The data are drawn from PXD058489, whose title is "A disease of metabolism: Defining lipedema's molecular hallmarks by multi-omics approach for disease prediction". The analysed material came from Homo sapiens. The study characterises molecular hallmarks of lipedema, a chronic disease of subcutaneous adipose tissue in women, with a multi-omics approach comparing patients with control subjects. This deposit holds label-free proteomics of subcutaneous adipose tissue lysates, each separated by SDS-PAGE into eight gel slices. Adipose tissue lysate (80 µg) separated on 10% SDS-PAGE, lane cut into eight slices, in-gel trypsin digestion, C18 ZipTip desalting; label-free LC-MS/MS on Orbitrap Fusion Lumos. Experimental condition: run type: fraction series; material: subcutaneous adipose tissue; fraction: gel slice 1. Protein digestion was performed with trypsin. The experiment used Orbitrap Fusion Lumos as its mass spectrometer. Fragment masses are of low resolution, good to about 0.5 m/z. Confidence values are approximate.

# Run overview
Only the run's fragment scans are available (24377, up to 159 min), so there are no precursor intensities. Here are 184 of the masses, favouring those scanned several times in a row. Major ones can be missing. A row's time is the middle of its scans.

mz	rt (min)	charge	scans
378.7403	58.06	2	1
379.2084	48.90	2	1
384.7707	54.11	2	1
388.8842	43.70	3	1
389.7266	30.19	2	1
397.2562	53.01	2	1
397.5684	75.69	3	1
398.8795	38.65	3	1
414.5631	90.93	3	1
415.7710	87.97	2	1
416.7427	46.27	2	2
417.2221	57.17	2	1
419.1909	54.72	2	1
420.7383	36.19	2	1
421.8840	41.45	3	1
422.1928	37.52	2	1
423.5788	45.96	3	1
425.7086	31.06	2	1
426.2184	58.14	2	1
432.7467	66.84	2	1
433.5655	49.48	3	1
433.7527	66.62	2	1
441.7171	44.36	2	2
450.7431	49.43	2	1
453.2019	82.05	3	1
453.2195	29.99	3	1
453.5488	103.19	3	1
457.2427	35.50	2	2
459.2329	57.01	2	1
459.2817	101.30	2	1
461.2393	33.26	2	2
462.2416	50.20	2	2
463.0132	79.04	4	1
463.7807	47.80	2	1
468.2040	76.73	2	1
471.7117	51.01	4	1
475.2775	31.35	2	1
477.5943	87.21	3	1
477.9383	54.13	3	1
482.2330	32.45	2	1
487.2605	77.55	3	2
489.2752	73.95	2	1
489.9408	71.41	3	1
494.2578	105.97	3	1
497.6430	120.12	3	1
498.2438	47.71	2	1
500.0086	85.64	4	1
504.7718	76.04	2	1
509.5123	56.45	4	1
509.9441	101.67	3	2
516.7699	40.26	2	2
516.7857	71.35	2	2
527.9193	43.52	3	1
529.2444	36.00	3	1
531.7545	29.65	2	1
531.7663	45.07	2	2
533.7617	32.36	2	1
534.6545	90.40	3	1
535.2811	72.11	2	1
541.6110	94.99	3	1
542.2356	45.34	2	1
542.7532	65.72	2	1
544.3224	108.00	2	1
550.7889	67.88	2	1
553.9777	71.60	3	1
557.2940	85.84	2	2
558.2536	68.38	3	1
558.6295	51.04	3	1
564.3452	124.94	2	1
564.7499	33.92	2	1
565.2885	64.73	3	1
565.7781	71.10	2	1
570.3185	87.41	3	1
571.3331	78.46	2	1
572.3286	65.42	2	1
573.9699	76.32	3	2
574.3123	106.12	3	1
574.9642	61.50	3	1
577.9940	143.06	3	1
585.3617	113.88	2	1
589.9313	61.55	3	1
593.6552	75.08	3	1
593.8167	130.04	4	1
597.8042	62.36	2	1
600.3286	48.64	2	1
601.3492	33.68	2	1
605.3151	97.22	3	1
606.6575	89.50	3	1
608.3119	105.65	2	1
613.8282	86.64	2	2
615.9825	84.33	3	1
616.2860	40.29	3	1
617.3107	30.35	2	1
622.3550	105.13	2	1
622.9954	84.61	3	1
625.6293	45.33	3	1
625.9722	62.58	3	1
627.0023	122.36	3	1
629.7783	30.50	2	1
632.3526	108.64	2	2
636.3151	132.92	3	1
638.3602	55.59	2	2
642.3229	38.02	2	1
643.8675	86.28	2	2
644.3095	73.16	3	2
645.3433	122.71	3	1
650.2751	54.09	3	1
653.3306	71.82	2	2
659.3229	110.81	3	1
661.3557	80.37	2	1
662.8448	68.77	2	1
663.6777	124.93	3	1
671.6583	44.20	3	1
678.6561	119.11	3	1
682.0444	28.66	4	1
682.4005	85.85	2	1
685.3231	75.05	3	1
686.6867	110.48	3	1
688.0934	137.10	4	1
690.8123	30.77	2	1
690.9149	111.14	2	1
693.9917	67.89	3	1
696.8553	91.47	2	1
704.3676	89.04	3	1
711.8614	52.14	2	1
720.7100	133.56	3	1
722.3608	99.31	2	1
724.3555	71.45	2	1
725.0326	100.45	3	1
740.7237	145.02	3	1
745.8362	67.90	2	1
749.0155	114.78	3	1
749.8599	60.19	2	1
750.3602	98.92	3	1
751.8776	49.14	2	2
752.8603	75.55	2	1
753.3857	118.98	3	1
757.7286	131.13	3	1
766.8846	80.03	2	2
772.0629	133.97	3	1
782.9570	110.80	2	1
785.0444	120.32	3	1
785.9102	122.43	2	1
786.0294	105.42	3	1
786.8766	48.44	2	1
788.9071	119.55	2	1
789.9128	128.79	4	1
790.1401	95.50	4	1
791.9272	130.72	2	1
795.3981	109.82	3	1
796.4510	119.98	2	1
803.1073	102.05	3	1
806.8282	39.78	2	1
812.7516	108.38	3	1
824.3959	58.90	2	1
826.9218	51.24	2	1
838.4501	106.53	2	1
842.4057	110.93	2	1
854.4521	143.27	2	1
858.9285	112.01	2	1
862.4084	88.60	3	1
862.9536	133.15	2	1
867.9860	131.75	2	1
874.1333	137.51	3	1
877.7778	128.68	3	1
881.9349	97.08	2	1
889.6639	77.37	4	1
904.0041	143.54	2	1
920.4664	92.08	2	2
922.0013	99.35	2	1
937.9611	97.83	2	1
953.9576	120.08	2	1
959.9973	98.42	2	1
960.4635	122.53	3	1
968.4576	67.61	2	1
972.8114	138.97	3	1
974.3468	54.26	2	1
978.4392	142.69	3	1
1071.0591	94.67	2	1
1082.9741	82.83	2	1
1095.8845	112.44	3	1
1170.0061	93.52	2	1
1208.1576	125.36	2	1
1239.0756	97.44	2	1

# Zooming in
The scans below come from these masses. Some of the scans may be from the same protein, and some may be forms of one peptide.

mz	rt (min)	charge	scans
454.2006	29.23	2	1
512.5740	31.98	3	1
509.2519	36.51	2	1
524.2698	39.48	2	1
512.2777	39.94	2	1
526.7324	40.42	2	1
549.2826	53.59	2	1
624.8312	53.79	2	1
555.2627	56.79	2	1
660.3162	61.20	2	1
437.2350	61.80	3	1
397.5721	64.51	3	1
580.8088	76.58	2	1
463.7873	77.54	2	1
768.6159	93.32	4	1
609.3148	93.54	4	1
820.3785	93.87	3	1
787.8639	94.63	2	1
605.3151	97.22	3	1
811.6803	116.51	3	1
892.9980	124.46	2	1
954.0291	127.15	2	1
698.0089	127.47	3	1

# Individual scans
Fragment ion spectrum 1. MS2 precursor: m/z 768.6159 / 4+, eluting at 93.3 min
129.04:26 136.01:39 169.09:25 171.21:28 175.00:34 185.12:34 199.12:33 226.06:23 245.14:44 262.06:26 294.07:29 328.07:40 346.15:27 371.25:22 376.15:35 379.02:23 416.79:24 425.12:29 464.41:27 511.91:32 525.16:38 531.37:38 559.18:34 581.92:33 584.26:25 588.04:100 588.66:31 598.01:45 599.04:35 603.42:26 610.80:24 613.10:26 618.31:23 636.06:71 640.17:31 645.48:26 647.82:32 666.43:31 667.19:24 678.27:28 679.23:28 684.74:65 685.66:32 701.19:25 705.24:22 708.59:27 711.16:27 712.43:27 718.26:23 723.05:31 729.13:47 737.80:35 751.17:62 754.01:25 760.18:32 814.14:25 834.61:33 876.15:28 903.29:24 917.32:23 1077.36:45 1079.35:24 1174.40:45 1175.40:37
Identified fragments:
- 175.00: y1 +R
- 751.17: y7
- 376.15: y7^2
- 1077.36: y10 +PQT
- 1174.40: y11 +P
- 684.74: y13^2 +PP
- 199.12: b4^2
- 581.92: b6 +NA
- 729.13: b7 +F
- 876.15: b8 +F
- 379.02: b4-H2O
- 711.16: b7-H2O
- 1175.40: y11 isotope
Sequence: SDHGNAFFPNSPSPFTPPPPQTPSPHGTR
Confidence in the match: 0.90
From: Son of sevenless homolog 1 (SOS1, Q07889)

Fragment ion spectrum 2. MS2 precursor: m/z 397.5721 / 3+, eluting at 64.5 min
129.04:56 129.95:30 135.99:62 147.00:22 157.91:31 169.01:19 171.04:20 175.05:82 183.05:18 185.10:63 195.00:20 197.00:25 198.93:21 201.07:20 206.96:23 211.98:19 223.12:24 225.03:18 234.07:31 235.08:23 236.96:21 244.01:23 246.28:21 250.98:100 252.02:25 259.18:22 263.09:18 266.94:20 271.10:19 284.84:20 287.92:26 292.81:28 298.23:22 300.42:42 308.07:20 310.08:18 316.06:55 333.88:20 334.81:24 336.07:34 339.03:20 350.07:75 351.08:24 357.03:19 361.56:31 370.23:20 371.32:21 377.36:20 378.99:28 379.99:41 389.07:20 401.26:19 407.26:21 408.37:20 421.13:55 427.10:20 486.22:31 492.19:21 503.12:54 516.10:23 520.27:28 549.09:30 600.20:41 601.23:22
Identified fragments:
- 175.05: y1 +R
- 389.07: y3 +TL
- 503.12: y4 +N
- 600.20: y5 +P
- 300.42: y5^2
- 336.07: y6^2 +A
- 250.98: b2 +LH
- 350.07: b3 +V
- 520.27: b5 +AV
- 421.13: b4 or y8^2
- 351.08: b3 isotope
Sequence: LHVAVAPNTLR
Confidence in the match: 0.99
From: Sialoadhesin (SIGLEC1, Q9BZZ2)

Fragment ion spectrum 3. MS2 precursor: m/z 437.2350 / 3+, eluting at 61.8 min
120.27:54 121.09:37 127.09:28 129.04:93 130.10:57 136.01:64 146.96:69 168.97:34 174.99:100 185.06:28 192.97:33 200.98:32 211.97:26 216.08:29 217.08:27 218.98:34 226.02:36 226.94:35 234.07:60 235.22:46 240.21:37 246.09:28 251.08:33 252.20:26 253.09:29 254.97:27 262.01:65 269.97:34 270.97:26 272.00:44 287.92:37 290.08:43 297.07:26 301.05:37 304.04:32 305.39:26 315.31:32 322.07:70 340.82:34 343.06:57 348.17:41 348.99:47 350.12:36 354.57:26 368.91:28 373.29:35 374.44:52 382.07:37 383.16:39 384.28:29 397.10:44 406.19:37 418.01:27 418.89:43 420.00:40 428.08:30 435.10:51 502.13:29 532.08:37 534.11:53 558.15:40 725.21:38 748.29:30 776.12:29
Identified fragments:
- 146.96: y1 +K
- 234.07: y2 +S
- 348.17: y3 +N
- 435.10: y4 +S
- 534.11: y5 +V
- 315.31: b5^2
- 129.04: y1-H2O
- 216.08: y2-H2O
- 418.01: y4-NH3
- 218.98: a2
- 532.08: y9^2 or b4
Sequence: VFREPFVSNSK
Confidence in the match: 0.99
From: Son of sevenless homolog 1 (SOS1, Q07889)

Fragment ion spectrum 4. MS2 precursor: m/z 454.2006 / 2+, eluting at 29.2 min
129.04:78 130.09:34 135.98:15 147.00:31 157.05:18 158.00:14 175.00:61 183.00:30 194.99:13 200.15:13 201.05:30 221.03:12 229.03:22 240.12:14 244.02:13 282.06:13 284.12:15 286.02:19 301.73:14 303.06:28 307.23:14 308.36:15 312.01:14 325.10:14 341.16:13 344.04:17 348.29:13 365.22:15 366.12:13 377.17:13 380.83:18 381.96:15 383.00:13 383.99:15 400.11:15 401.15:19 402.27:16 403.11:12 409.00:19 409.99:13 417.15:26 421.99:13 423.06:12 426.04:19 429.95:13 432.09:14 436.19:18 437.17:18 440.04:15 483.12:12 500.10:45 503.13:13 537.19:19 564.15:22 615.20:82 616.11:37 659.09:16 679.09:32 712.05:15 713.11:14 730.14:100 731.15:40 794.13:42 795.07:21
Identified fragments:
- 175.00: y1 +R
- 303.06: y2 +Q
- 417.15: y3 +N
- 564.15: y4 +M[Oxidation]
- 679.09: y5 +D
- 794.13: y6 +D
- 229.03: b2 +LD
- 344.04: b3 +D
- 157.05: y1-H2O
- 286.02: y2-NH3
- 400.11: y3-NH3
- 201.05: a2
- 795.07: y6 isotope
Sequence: LDDM[Oxidation]NQR
Confidence in the match: 0.99
From: Utrophin (UTRN, P46939)

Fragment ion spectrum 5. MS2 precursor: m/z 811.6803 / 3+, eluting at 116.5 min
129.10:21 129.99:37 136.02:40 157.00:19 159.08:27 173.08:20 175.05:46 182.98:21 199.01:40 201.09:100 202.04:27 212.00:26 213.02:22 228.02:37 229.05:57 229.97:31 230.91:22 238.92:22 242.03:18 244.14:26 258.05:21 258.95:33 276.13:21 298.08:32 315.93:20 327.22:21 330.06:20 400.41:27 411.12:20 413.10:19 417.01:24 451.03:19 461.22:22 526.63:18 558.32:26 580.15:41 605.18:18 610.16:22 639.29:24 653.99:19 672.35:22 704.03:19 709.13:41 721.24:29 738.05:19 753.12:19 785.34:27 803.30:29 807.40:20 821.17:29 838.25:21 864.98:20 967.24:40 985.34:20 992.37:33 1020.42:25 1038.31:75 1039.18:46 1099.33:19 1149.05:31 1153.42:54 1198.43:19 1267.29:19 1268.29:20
Identified fragments:
- 175.05: y1 +R
- 417.01: y3 +LE
- 580.15: y4 +Y
- 709.13: y5 +E
- 838.25: y6 +E
- 967.24: y7 +E
- 1038.31: y8 +A
- 229.05: b2 +DL
- 704.03: b6
- 157.00: y1-H2O
- 821.17: y6-NH3
- 1020.42: y8-H2O
- 411.12: b4-H2O
- 201.09: a2
- 1267.29: b10 or y10
- 136.02: imm(Y)
- 159.08: imm(W)
- 1039.18: y8 isotope
Sequence: DLAEM[Oxidation]QEWM[Oxidation]TQAEEEYLER
Confidence in the match: 0.99
From: Utrophin (UTRN, P46939)

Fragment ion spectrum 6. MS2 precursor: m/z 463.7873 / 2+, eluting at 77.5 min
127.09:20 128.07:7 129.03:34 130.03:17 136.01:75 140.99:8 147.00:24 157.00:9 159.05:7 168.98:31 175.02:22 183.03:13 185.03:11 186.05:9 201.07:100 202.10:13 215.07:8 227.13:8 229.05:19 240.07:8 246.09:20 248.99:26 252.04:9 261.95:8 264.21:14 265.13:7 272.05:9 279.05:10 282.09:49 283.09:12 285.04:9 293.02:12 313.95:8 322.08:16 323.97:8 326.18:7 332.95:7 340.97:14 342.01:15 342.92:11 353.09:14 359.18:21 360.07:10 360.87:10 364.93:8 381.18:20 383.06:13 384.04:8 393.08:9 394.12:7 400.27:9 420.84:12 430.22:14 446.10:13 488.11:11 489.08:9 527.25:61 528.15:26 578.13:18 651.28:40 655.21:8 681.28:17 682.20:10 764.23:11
Identified fragments: -
Sequence: no confident match

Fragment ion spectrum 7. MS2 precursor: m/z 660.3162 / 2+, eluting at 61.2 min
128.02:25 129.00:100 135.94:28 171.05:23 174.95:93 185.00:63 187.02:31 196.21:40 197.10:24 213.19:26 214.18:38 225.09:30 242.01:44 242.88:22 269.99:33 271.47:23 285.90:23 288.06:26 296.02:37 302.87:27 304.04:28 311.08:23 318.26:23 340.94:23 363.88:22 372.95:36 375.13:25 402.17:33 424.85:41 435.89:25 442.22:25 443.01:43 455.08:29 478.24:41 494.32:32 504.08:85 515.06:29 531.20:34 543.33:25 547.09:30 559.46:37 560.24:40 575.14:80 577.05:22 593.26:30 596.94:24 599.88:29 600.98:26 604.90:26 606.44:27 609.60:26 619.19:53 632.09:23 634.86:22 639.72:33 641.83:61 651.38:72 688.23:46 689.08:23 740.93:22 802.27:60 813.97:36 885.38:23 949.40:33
Identified fragments:
- 174.95: y1 +R
- 304.04: y2 +E
- 375.13: y3 +A
- 504.08: y4 +E
- 575.14: y5 +A
- 288.06: y5^2
- 688.23: y6 +L
- 802.27: y7 +N
- 949.40: y8 +M[Oxidation]
- 242.01: b2 +QL
- 632.09: b5 +EM[Oxidation]N
- 214.18: a2
- 651.38: parent-H2O^2
- 689.08: y6 isotope
Sequence: QLEM[Oxidation]NLAEAER
Confidence in the match: 0.99
From: Golgin subfamily B member 1 (GOLGB1, Q14789)

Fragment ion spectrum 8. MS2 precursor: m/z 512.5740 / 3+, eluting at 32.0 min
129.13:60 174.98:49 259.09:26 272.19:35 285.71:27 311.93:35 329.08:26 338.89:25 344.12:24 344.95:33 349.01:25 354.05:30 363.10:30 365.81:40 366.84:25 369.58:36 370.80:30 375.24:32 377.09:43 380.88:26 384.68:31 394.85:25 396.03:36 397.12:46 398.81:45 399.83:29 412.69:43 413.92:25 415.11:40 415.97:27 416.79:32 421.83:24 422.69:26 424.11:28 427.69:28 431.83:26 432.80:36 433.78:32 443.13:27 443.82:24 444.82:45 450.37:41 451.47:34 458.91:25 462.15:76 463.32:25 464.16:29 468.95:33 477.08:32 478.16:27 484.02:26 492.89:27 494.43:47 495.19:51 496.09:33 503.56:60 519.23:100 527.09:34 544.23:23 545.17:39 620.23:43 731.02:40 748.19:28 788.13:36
Identified fragments:
- 174.98: y1 +R
- 375.24: y3 +LS
- 462.15: y4 +S
- 519.23: y5 +G
- 620.23: y6 +T
- 748.19: y7 +Q
- 545.17: b5
- 788.13: b7 +QD
- 394.85: b7^2
- 458.91: b8^2 +Q
- 463.32: y4 isotope
Sequence: RDEGSQDQTGSLSR
Confidence in the match: 0.99
From: Rho guanine nucleotide exchange factor 17 (ARHGEF17, Q96PE2)

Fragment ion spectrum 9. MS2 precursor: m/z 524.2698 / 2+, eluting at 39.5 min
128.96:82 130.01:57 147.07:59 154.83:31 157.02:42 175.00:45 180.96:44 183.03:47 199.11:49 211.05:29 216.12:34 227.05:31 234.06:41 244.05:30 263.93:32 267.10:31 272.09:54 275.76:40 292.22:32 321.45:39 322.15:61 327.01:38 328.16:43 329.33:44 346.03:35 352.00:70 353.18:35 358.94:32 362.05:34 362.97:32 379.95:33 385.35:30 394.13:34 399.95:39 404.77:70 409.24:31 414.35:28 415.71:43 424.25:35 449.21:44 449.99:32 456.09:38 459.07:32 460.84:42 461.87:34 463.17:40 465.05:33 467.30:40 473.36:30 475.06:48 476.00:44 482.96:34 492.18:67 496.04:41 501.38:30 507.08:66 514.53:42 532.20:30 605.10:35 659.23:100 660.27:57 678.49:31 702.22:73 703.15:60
Identified fragments:
- 147.07: y1 +K
- 234.06: y2 +S
- 492.18: y4 +SK[Carbamyl]
- 605.10: y5 +L
- 702.22: y6 +P
- 346.03: b3 +ESE
Sequence: ESEPLSK[Carbamyl]SK
Confidence in the match: 0.85
From: Monocarboxylate transporter 2 (SLC16A7, O60669)

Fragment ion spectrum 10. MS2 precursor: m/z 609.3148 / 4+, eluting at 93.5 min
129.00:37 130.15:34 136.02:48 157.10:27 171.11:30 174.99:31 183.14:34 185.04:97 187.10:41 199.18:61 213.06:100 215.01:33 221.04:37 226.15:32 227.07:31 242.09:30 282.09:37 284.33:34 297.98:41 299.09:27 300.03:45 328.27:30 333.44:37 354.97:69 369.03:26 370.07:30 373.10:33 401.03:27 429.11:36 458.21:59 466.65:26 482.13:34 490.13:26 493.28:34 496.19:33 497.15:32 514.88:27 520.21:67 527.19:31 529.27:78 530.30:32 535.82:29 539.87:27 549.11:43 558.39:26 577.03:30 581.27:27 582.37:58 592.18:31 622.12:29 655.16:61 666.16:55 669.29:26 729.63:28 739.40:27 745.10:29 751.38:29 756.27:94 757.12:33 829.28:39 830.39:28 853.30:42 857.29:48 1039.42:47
Identified fragments:
- 174.99: y1 +R
- 458.21: y4 +VIA
- 529.27: y5 +A
- 829.28: y7 +YH
- 1039.42: y9 +PL
- 490.13: y13^3
- 669.29: y18^3
- 213.06: b2 +DP
- 300.03: b3 +S
- 429.11: b4 +E
- 157.10: y1-H2O
- 482.13: b5-H2O
- 581.27: b11-H2O^2
- 185.04: a2
- 401.03: a4
- 136.02: imm(Y)
- 530.30: y5 isotope
Sequence: DPSEARPLTPDSEPLYHAVIAR
Confidence in the match: 0.99
From: Arylsulfatase D (ARSD, P51689)

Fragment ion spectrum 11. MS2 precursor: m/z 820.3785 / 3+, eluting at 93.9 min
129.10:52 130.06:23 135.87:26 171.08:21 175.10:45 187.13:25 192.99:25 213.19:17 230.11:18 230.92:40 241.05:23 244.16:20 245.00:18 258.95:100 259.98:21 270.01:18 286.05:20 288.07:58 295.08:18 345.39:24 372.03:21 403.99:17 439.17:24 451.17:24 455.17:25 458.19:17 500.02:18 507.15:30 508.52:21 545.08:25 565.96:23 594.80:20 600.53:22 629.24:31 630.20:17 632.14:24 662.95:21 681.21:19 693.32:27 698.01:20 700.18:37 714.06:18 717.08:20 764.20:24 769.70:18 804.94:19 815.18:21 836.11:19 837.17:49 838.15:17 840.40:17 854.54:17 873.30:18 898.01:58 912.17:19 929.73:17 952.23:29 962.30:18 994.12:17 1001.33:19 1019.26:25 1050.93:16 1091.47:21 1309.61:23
Identified fragments:
- 175.10: y1 +R
- 288.07: y2 +L
- 693.32: y5 +EM[Oxidation]E
- 764.20: y6 +A
- 451.17: y7^2 +H
- 837.17: y14^2
- 929.73: y16^2 +DA
- 994.12: y17^2 +K
- 258.95: b2 +EE
- 372.03: b3 +I
- 241.05: b2-H2O
- 455.17: b4-H2O
- 230.92: a2
Sequence: EEITKDAEGLDEIDHAEM[Oxidation]ELR
Confidence in the match: 0.99
From: Plasma membrane calcium-transporting ATPase 4 (ATP2B4, P23634)

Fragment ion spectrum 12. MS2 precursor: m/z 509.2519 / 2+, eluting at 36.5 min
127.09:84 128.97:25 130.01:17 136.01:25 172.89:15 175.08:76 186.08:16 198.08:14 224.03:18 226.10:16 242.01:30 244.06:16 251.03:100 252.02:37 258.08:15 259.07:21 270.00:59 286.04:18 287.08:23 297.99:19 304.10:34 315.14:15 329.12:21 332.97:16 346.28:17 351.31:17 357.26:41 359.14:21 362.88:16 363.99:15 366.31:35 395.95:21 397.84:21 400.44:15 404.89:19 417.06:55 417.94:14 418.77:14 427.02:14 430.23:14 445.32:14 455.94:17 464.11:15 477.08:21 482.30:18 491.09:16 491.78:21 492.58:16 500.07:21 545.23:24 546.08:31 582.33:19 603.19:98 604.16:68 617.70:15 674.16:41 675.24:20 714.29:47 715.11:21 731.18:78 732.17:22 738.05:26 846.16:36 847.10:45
Identified fragments:
- 175.08: y1 +R
- 304.10: y2 +E
- 417.06: y3 +L
- 546.08: y4 +E
- 603.19: y5 +G
- 259.07: b2 +EE
- 714.29: b6
- 286.04: y2-H2O
- 287.08: y2-NH3
- 500.07: parent-H2O^2
- 417.94: y3 isotope
- 715.11: b6 isotope
Sequence: EERGELER
Confidence in the match: 0.99
From: Utrophin (UTRN, P46939) (or a close relative)

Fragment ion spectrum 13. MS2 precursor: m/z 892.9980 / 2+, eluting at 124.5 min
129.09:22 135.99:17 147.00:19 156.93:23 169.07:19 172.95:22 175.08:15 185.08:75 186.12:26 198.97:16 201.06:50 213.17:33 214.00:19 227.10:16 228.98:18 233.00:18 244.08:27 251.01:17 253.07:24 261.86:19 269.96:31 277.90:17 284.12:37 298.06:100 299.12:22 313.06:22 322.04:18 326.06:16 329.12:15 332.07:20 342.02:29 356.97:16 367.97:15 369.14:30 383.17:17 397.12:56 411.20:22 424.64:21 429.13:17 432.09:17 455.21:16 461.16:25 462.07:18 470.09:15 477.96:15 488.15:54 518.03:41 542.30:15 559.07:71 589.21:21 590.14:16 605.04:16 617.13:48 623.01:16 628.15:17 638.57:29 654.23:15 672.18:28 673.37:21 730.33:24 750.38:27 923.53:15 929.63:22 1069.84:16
Identified fragments: -
Sequence: no confident match

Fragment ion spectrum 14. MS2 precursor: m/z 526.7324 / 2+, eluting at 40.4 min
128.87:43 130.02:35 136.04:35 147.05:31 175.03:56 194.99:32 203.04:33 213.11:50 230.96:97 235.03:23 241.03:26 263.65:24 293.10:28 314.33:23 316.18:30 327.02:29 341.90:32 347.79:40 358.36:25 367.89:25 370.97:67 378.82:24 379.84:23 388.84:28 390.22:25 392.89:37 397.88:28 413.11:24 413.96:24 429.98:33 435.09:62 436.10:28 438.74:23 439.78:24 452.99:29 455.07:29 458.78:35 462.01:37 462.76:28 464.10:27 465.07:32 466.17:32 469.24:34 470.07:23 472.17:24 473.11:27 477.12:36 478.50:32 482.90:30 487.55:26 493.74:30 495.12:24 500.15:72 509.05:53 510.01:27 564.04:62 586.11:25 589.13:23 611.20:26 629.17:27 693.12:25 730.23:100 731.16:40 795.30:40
Identified fragments:
- 175.03: y1 +R
- 435.09: y3 +LM[Oxidation]
- 564.04: y4 +E
- 693.12: y5 +E
- 462.01: y7^2 +ET
- 241.03: b2-H2O
- 230.96: a2
Sequence: EETEELM[Oxidation]R
Confidence in the match: 0.99
From: Utrophin (UTRN, P46939)

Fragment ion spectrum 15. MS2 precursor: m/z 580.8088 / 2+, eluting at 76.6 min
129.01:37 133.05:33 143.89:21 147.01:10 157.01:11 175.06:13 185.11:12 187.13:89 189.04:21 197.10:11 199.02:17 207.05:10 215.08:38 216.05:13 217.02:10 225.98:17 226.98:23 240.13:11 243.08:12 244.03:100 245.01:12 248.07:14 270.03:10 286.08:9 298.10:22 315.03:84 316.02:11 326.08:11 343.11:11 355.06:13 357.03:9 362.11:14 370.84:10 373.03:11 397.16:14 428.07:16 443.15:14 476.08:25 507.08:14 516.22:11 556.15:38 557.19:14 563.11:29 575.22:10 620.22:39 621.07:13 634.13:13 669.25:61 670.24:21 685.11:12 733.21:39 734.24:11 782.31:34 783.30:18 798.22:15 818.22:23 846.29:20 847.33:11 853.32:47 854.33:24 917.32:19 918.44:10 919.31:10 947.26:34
Identified fragments:
- 175.06: y1 +R
- 507.08: y4 +M[Oxidation]NA
- 620.22: y5 +L
- 733.21: y6 +I
- 846.29: y7 +L
- 917.32: y8 +A
- 244.03: b2 +DQ
- 315.03: b3 +A
- 428.07: b4 +L
- 157.01: y1-H2O
- 343.11: y3-NH3
- 225.98: b2-H2O
- 226.98: b2-NH3
- 298.10: b3-NH3
- 621.07: y5 isotope
- 734.24: y6 isotope
- 847.33: y7 isotope
- 918.44: y8 isotope
Sequence: DQALILM[Oxidation]NAR
Confidence in the match: 0.99
From: Utrophin (UTRN, P46939)

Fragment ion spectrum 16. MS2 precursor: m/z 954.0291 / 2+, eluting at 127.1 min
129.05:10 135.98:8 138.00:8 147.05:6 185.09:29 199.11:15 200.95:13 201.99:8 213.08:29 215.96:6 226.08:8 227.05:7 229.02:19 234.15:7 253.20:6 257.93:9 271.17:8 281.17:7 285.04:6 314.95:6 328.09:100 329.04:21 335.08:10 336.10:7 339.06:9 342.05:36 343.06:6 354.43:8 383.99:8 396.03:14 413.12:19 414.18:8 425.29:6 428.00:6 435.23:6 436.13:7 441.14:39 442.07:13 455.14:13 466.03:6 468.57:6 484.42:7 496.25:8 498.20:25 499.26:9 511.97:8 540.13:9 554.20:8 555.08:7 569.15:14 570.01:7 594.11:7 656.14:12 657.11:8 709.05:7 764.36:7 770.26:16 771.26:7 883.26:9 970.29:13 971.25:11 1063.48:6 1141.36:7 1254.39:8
Identified fragments:
- 147.05: y1 +K
- 234.15: y2 +S
- 335.08: y3 +T
- 498.20: y4 +Y
- 569.15: y5 +A
- 656.14: y6 +S
- 770.26: y7 +N
- 883.26: y8 +I
- 970.29: y9 +S
- 1254.39: y12 +NGI
- 213.08: b2 +VL
- 328.09: b3 +D
- 441.14: b4 +L
- 554.20: b5 +I
- 129.05: y1-H2O
- 215.96: y2-H2O
- 185.09: a2
- 413.12: a4
- 135.98: imm(Y)
- 442.07: b4 isotope
- 499.26: y4 isotope
- 570.01: y5 isotope
- 771.26: y7 isotope
Sequence: VLDLIVNGISINSAYTSK
Confidence in the match: 0.99
From: Plasma membrane calcium-transporting ATPase 4 (ATP2B4, P23634)

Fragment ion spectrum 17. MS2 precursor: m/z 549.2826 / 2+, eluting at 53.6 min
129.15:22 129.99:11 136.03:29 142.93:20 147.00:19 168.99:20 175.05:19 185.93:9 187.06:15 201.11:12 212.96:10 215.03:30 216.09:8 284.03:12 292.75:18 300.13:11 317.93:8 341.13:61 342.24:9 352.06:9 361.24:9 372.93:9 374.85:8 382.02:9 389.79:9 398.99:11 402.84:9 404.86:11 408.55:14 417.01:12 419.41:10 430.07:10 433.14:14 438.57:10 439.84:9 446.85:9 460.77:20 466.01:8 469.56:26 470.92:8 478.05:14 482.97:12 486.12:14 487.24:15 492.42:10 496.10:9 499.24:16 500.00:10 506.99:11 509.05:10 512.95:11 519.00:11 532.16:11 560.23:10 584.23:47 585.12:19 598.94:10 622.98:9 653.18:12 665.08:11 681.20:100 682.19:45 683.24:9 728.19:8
Identified fragments:
- 175.05: y1 +R
- 487.24: y4 +AQL
- 584.23: y5 +P
- 292.75: y5^2
- 681.20: y6 +P
- 341.13: y6^2
- 215.03: b2 +VD
- 417.01: b4 +SD
- 284.03: b3-H2O
- 496.10: b5-H2O
- 187.06: a2
- 585.12: y5 isotope
Sequence: VDSDPPAQLR
Confidence in the match: 0.99
From: Sialoadhesin (SIGLEC1, Q9BZZ2)

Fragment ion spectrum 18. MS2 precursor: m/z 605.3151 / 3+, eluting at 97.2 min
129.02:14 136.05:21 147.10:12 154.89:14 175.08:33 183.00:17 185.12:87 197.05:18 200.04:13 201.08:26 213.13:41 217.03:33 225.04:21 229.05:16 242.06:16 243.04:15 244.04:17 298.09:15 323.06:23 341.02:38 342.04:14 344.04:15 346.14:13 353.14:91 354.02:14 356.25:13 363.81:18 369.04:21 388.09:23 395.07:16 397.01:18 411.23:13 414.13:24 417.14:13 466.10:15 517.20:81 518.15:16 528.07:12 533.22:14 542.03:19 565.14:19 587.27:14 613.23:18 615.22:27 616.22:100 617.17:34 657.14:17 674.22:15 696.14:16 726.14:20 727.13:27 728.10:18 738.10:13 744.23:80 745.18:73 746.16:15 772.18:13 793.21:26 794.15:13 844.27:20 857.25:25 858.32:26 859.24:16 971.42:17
Identified fragments:
- 175.08: y1 +R
- 388.09: y3 +NV
- 517.20: y4 +E
- 616.22: y5 +V
- 744.23: y6 +Q
- 857.25: y7 +L
- 971.42: y8 +N
- 213.13: b2 +LV
- 542.03: b5 +SEL
- 657.14: b6 +D
- 772.18: b7 +D
- 185.12: a2
- 518.15: y4 isotope
- 617.17: y5 isotope
Sequence: LVSELDDANLQVENVR
Confidence in the match: 0.99
From: Utrophin (UTRN, P46939)

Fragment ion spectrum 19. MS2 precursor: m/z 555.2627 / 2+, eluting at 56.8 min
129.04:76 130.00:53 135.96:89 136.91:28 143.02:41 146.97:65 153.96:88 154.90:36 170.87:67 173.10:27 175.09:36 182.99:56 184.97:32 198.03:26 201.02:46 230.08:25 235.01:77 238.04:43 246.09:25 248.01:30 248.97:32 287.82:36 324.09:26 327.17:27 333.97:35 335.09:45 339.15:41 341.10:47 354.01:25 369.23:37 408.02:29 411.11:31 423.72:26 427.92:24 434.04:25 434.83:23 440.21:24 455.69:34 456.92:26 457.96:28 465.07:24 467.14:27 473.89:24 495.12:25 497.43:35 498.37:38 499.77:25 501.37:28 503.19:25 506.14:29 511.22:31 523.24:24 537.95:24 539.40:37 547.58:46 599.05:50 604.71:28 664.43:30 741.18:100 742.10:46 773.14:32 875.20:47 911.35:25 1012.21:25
Identified fragments:
- 146.97: y1 +K
- 248.01: y2 +T
- 335.09: y3 +S
- 498.37: y4 +Y
- 599.05: y5 +T
- 875.20: y7 +YI
- 235.01: b2 +SM[Oxidation]
- 511.22: b4 +YI
- 129.04: y1-H2O
- 230.08: y2-H2O
- 135.96: imm(Y)
Sequence: SM[Oxidation]YITYSTK
Confidence in the match: 0.99
From: Thiamine transporter 2 (SLC19A3, Q9BZV2)

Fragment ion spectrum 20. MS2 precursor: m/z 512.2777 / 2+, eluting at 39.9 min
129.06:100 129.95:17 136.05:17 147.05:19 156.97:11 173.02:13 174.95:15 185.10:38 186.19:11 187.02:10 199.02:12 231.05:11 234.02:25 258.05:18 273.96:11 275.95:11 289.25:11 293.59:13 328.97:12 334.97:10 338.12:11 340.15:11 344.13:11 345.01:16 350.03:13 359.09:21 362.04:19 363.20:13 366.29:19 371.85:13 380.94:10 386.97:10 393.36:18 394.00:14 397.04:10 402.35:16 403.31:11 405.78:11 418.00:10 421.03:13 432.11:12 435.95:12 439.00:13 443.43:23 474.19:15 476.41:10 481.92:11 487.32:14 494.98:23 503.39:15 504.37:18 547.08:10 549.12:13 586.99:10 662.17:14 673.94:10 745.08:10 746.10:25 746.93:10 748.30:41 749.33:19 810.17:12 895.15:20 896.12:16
Identified fragments:
- 147.05: y1 +K
- 234.02: y2 +S
- 362.04: y3 +Q
- 748.30: y7
- 275.95: b2 +KF
- 549.12: b5 +SDA
- 662.17: b6 +I
- 129.06: y1-H2O
- 344.13: y3-H2O
- 258.05: b2-H2O
- 345.01: b3-H2O or y3-NH3
- 503.39: parent-H2O^2
- 749.33: y7 isotope
Sequence: KFSDAIQSK
Confidence in the match: 0.99
From: Golgin subfamily B member 1 (GOLGB1, Q14789)

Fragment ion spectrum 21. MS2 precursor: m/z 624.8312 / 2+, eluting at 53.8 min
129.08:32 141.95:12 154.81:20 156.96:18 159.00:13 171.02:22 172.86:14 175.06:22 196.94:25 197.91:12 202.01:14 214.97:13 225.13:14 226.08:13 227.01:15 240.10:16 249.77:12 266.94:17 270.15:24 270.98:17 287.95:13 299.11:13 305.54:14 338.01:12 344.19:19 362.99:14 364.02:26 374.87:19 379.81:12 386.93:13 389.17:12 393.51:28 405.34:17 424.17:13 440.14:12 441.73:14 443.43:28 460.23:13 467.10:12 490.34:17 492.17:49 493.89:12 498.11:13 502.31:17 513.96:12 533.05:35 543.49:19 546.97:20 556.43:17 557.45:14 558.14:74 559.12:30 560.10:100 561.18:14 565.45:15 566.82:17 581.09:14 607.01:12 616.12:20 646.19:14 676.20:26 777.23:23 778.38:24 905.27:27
Identified fragments:
- 175.06: y1 +R
- 389.17: y3 +LT
- 502.31: y4 +L
- 676.20: y6 +SS
- 777.23: y7 +T
- 905.27: y8 +Q
- 156.96: y1-H2O
Sequence: QSQQTSSLLTR
Confidence in the match: 0.90
From: Zinc finger FYVE domain-containing protein 26 (ZFYVE26, Q68DK2)

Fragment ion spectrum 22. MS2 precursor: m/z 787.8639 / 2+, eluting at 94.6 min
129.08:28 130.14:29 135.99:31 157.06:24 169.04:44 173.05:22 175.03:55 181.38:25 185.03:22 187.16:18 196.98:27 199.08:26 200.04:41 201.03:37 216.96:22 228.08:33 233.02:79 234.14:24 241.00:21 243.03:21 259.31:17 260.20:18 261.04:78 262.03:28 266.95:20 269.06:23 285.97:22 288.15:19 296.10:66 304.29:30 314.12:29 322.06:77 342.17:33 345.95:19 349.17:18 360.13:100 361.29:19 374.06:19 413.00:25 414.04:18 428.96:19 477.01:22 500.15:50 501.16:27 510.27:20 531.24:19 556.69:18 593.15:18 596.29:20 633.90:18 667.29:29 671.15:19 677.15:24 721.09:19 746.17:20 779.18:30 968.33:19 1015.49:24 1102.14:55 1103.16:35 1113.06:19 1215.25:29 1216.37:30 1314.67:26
Identified fragments:
- 175.03: y1 +R
- 322.06: y2 +F
- 261.04: b2 +M[Oxidation]L
- 360.13: b3 +V
- 157.06: y1-H2O
- 243.03: b2-H2O
- 342.17: b3-H2O
- 233.02: a2
- 135.99: imm(Y)
- 361.29: b3 isotope
Sequence: M[Oxidation]LVISGGDGYEDFR
Confidence in the match: 0.90
From: Rho guanine nucleotide exchange factor 17 (ARHGEF17, Q96PE2)

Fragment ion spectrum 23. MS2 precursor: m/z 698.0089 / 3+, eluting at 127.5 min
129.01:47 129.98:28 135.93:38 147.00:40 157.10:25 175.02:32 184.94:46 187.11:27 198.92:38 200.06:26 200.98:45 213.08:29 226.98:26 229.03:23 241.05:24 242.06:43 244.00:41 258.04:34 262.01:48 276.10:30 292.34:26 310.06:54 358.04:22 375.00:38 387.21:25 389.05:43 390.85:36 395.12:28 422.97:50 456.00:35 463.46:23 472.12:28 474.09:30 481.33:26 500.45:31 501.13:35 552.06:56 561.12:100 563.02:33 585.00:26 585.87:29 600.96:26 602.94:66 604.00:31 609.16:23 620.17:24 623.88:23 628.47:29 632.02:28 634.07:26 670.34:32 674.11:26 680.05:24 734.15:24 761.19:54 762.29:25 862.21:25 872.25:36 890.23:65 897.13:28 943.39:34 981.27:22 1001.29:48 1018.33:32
Identified fragments:
- 147.00: y1 +K
- 262.01: y2 +D
- 375.00: y3 +L
- 561.12: y5 +GE
- 674.11: y6 +L
- 761.19: y7 +S
- 890.23: y8 +E
- 1018.33: y9 +Q
- 680.05: y12^2 +QVL
- 474.09: b4
- 734.15: b6 +M[Oxidation]L
- 862.21: b7 +Q
- 358.04: y3-NH3
- 456.00: b4-H2O
- 762.29: y7 isotope
Sequence: ETDQM[Oxidation]LQVLQESLGELDK
Confidence in the match: 0.99
From: Utrophin (UTRN, P46939)

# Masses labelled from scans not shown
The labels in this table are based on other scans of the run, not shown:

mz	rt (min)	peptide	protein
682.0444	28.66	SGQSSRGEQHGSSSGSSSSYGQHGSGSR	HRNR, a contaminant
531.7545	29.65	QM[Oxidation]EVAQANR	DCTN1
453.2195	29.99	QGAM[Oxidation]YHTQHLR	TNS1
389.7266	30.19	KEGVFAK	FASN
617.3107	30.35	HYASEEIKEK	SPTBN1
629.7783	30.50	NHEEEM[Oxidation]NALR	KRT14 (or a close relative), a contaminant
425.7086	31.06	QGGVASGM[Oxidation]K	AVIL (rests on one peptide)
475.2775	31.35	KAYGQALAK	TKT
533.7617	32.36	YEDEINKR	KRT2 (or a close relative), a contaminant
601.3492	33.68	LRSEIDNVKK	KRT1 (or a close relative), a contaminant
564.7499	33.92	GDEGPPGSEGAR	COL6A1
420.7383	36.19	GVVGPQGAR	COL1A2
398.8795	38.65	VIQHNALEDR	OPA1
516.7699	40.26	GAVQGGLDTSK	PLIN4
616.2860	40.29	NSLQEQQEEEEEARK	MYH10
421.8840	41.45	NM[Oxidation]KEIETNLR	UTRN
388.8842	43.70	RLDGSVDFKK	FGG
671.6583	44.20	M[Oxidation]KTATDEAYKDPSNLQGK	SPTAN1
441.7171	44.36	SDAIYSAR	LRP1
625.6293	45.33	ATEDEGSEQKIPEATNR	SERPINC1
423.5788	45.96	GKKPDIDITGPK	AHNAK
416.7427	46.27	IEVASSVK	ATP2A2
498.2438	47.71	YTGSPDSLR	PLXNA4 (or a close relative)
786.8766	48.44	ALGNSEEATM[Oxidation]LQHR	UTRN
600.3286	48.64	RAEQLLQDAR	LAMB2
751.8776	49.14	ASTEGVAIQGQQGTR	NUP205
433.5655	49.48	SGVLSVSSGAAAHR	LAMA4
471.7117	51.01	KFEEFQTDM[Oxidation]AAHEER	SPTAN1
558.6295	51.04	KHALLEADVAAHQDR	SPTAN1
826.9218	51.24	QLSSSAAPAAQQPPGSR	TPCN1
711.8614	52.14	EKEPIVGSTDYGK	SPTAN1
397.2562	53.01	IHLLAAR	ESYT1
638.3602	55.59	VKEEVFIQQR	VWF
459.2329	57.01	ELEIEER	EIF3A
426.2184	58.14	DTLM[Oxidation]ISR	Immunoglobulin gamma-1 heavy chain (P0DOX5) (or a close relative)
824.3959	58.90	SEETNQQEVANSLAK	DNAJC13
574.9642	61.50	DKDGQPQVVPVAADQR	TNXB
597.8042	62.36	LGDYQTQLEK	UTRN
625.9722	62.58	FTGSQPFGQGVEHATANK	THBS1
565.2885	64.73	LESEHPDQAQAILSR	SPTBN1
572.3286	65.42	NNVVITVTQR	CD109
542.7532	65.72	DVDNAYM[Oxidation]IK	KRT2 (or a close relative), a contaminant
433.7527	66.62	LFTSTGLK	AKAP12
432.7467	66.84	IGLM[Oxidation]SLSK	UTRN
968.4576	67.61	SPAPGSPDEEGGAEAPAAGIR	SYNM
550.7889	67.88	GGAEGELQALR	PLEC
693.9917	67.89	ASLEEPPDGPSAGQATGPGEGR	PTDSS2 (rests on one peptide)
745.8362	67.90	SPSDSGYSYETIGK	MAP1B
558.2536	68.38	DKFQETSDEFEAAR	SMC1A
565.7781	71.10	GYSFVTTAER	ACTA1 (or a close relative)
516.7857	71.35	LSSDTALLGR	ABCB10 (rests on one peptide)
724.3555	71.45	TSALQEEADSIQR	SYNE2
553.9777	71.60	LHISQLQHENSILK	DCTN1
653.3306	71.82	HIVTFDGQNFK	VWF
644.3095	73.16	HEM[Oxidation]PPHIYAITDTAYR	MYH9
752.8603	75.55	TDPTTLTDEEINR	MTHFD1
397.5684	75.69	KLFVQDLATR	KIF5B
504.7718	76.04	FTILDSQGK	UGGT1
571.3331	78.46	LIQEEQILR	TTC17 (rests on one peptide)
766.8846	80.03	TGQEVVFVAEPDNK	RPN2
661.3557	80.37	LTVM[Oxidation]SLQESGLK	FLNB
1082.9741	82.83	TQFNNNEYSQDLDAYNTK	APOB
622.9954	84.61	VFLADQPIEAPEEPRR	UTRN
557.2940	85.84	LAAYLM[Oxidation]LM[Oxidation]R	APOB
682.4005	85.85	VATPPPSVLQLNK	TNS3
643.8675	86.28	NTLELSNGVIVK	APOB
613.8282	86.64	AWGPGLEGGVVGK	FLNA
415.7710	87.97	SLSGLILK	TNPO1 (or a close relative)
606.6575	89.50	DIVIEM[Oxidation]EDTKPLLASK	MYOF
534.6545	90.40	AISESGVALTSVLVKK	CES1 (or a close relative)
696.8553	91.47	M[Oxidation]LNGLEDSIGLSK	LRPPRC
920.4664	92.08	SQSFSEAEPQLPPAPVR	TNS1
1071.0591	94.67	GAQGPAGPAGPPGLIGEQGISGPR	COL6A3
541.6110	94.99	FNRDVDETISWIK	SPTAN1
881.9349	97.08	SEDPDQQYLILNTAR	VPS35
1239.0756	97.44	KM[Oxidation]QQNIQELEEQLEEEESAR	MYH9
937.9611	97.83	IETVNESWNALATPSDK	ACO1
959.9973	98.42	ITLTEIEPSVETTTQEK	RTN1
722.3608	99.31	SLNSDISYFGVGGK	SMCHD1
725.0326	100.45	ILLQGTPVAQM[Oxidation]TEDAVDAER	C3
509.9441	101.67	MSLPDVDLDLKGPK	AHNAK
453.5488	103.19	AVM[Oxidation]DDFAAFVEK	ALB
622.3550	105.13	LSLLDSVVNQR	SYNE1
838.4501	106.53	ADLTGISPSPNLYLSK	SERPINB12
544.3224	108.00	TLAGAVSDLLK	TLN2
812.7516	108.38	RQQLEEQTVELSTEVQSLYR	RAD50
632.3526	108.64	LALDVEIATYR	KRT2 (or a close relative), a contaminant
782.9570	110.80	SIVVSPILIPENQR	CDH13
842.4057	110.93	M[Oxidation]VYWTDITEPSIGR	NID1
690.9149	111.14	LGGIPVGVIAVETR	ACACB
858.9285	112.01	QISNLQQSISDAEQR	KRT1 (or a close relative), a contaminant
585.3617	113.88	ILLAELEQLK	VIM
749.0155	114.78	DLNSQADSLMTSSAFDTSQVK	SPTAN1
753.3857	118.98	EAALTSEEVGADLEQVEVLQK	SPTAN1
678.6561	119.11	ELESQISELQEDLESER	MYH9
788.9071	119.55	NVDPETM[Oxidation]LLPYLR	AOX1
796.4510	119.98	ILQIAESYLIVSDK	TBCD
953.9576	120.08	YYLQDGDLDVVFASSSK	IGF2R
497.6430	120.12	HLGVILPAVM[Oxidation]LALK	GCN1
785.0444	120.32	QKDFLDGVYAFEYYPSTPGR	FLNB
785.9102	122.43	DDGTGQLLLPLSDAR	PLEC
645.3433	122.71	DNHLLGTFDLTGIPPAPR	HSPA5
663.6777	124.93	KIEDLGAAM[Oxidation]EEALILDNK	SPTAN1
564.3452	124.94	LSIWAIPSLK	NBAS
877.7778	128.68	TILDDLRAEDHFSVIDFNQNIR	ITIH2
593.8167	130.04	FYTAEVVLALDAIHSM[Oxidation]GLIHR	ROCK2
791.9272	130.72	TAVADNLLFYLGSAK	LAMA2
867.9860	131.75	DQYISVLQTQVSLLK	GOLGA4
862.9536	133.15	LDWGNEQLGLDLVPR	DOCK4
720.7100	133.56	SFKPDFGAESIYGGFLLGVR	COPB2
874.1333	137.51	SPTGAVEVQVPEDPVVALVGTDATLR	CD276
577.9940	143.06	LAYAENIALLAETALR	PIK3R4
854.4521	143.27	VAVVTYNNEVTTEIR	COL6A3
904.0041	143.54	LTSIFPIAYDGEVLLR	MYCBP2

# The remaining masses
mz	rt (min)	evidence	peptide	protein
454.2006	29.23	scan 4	LDDM[Oxidation]NQR	UTRN
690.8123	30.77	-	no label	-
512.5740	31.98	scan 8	RDEGSQDQTGSLSR	ARHGEF17
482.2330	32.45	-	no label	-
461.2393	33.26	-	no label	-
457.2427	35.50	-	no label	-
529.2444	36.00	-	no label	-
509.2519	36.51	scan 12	EERGELER	UTRN (or a close relative)
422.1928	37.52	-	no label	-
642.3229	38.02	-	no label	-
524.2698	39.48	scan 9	ESEPLSK[Carbamyl]SK	SLC16A7
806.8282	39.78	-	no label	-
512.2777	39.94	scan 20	KFSDAIQSK	GOLGB1
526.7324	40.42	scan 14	EETEELM[Oxidation]R	UTRN
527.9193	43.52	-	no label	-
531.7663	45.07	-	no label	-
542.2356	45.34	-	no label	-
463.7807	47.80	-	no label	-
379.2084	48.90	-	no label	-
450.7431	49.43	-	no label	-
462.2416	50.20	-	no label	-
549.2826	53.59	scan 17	VDSDPPAQLR	SIGLEC1
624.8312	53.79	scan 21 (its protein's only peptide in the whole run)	QSQQTSSLLTR	ZFYVE26 (rests on one peptide)
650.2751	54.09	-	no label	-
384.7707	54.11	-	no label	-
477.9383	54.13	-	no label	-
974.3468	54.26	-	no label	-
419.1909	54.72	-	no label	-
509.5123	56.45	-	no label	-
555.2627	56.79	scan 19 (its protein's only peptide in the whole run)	SM[Oxidation]YITYSTK	SLC19A3 (rests on one peptide)
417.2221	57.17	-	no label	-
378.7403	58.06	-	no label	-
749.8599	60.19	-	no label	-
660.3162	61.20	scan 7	QLEM[Oxidation]NLAEAER	GOLGB1
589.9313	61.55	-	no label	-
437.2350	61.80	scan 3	VFREPFVSNSK	SOS1
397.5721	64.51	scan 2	LHVAVAPNTLR	SIGLEC1
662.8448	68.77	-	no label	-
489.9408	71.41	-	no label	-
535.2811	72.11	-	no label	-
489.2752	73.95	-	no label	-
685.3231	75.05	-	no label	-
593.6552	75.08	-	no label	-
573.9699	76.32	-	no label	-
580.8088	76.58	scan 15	DQALILM[Oxidation]NAR	UTRN
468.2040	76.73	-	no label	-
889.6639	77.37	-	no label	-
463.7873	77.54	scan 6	no label	-
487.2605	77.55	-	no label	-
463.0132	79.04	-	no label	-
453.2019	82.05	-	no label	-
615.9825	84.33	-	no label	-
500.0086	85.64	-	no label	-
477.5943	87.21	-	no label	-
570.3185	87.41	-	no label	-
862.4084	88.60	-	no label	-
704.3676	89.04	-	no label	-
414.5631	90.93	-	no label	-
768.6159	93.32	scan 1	SDHGNAFFPNSPSPFTPPPPQTPSPHGTR	SOS1
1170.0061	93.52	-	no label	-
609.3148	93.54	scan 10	DPSEARPLTPDSEPLYHAVIAR	ARSD
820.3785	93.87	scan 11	EEITKDAEGLDEIDHAEM[Oxidation]ELR	ATP2B4
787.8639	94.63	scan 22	M[Oxidation]LVISGGDGYEDFR	ARHGEF17
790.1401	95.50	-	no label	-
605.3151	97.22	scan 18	LVSELDDANLQVENVR	UTRN
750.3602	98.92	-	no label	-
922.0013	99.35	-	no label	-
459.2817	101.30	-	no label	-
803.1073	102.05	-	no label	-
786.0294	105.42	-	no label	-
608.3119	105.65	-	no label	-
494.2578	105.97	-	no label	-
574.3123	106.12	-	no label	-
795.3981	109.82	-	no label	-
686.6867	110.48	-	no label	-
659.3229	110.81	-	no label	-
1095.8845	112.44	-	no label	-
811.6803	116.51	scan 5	DLAEM[Oxidation]QEWM[Oxidation]TQAEEEYLER	UTRN
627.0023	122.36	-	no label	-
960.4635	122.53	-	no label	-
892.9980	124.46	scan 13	no label	-
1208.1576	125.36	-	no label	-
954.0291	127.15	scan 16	VLDLIVNGISINSAYTSK	ATP2B4
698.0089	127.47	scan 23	ETDQM[Oxidation]LQVLQESLGELDK	UTRN
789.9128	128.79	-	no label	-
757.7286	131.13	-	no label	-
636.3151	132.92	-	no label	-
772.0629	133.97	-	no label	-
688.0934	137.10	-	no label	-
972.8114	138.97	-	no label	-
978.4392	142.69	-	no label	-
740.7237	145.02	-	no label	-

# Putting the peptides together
- Scans 1 and 3: 2 peptides of Son of sevenless homolog 1 (SOS1, Q07889). These scans cover residues 225-235 and 1242-1270 of its 1333 residues.
- Scans 2 and 17: 2 peptides of Sialoadhesin (SIGLEC1, Q9BZZ2). These scans cover residues 1007-1016 and 1041-1051 of its 1709 residues.
- Scans 4, 5, 12, 14, 15, 18 and 23: 7 peptides of Utrophin (UTRN, P46939). These scans cover residues 1133-1151, 1341-1358, 1693-1718, 2346-2353, 2533-2539 and 3258-3265 of its 3433 residues. 1 of the peptides could also come from a close relative.
- Scans 7 and 20: 2 peptides of Golgin subfamily B member 1 (GOLGB1, Q14789). These scans cover residues 768-778 and 2214-2222 of its 3259 residues.
- Scans 8 and 22: 2 peptides of Rho guanine nucleotide exchange factor 17 (ARHGEF17, Q96PE2). These scans cover residues 936-949 and 2024-2037 of its 2063 residues.
- Scans 11 and 16: 2 peptides of Plasma membrane calcium-transporting ATPase 4 (ATP2B4, P23634). These scans cover residues 500-517 and 1067-1087 of its 1241 residues.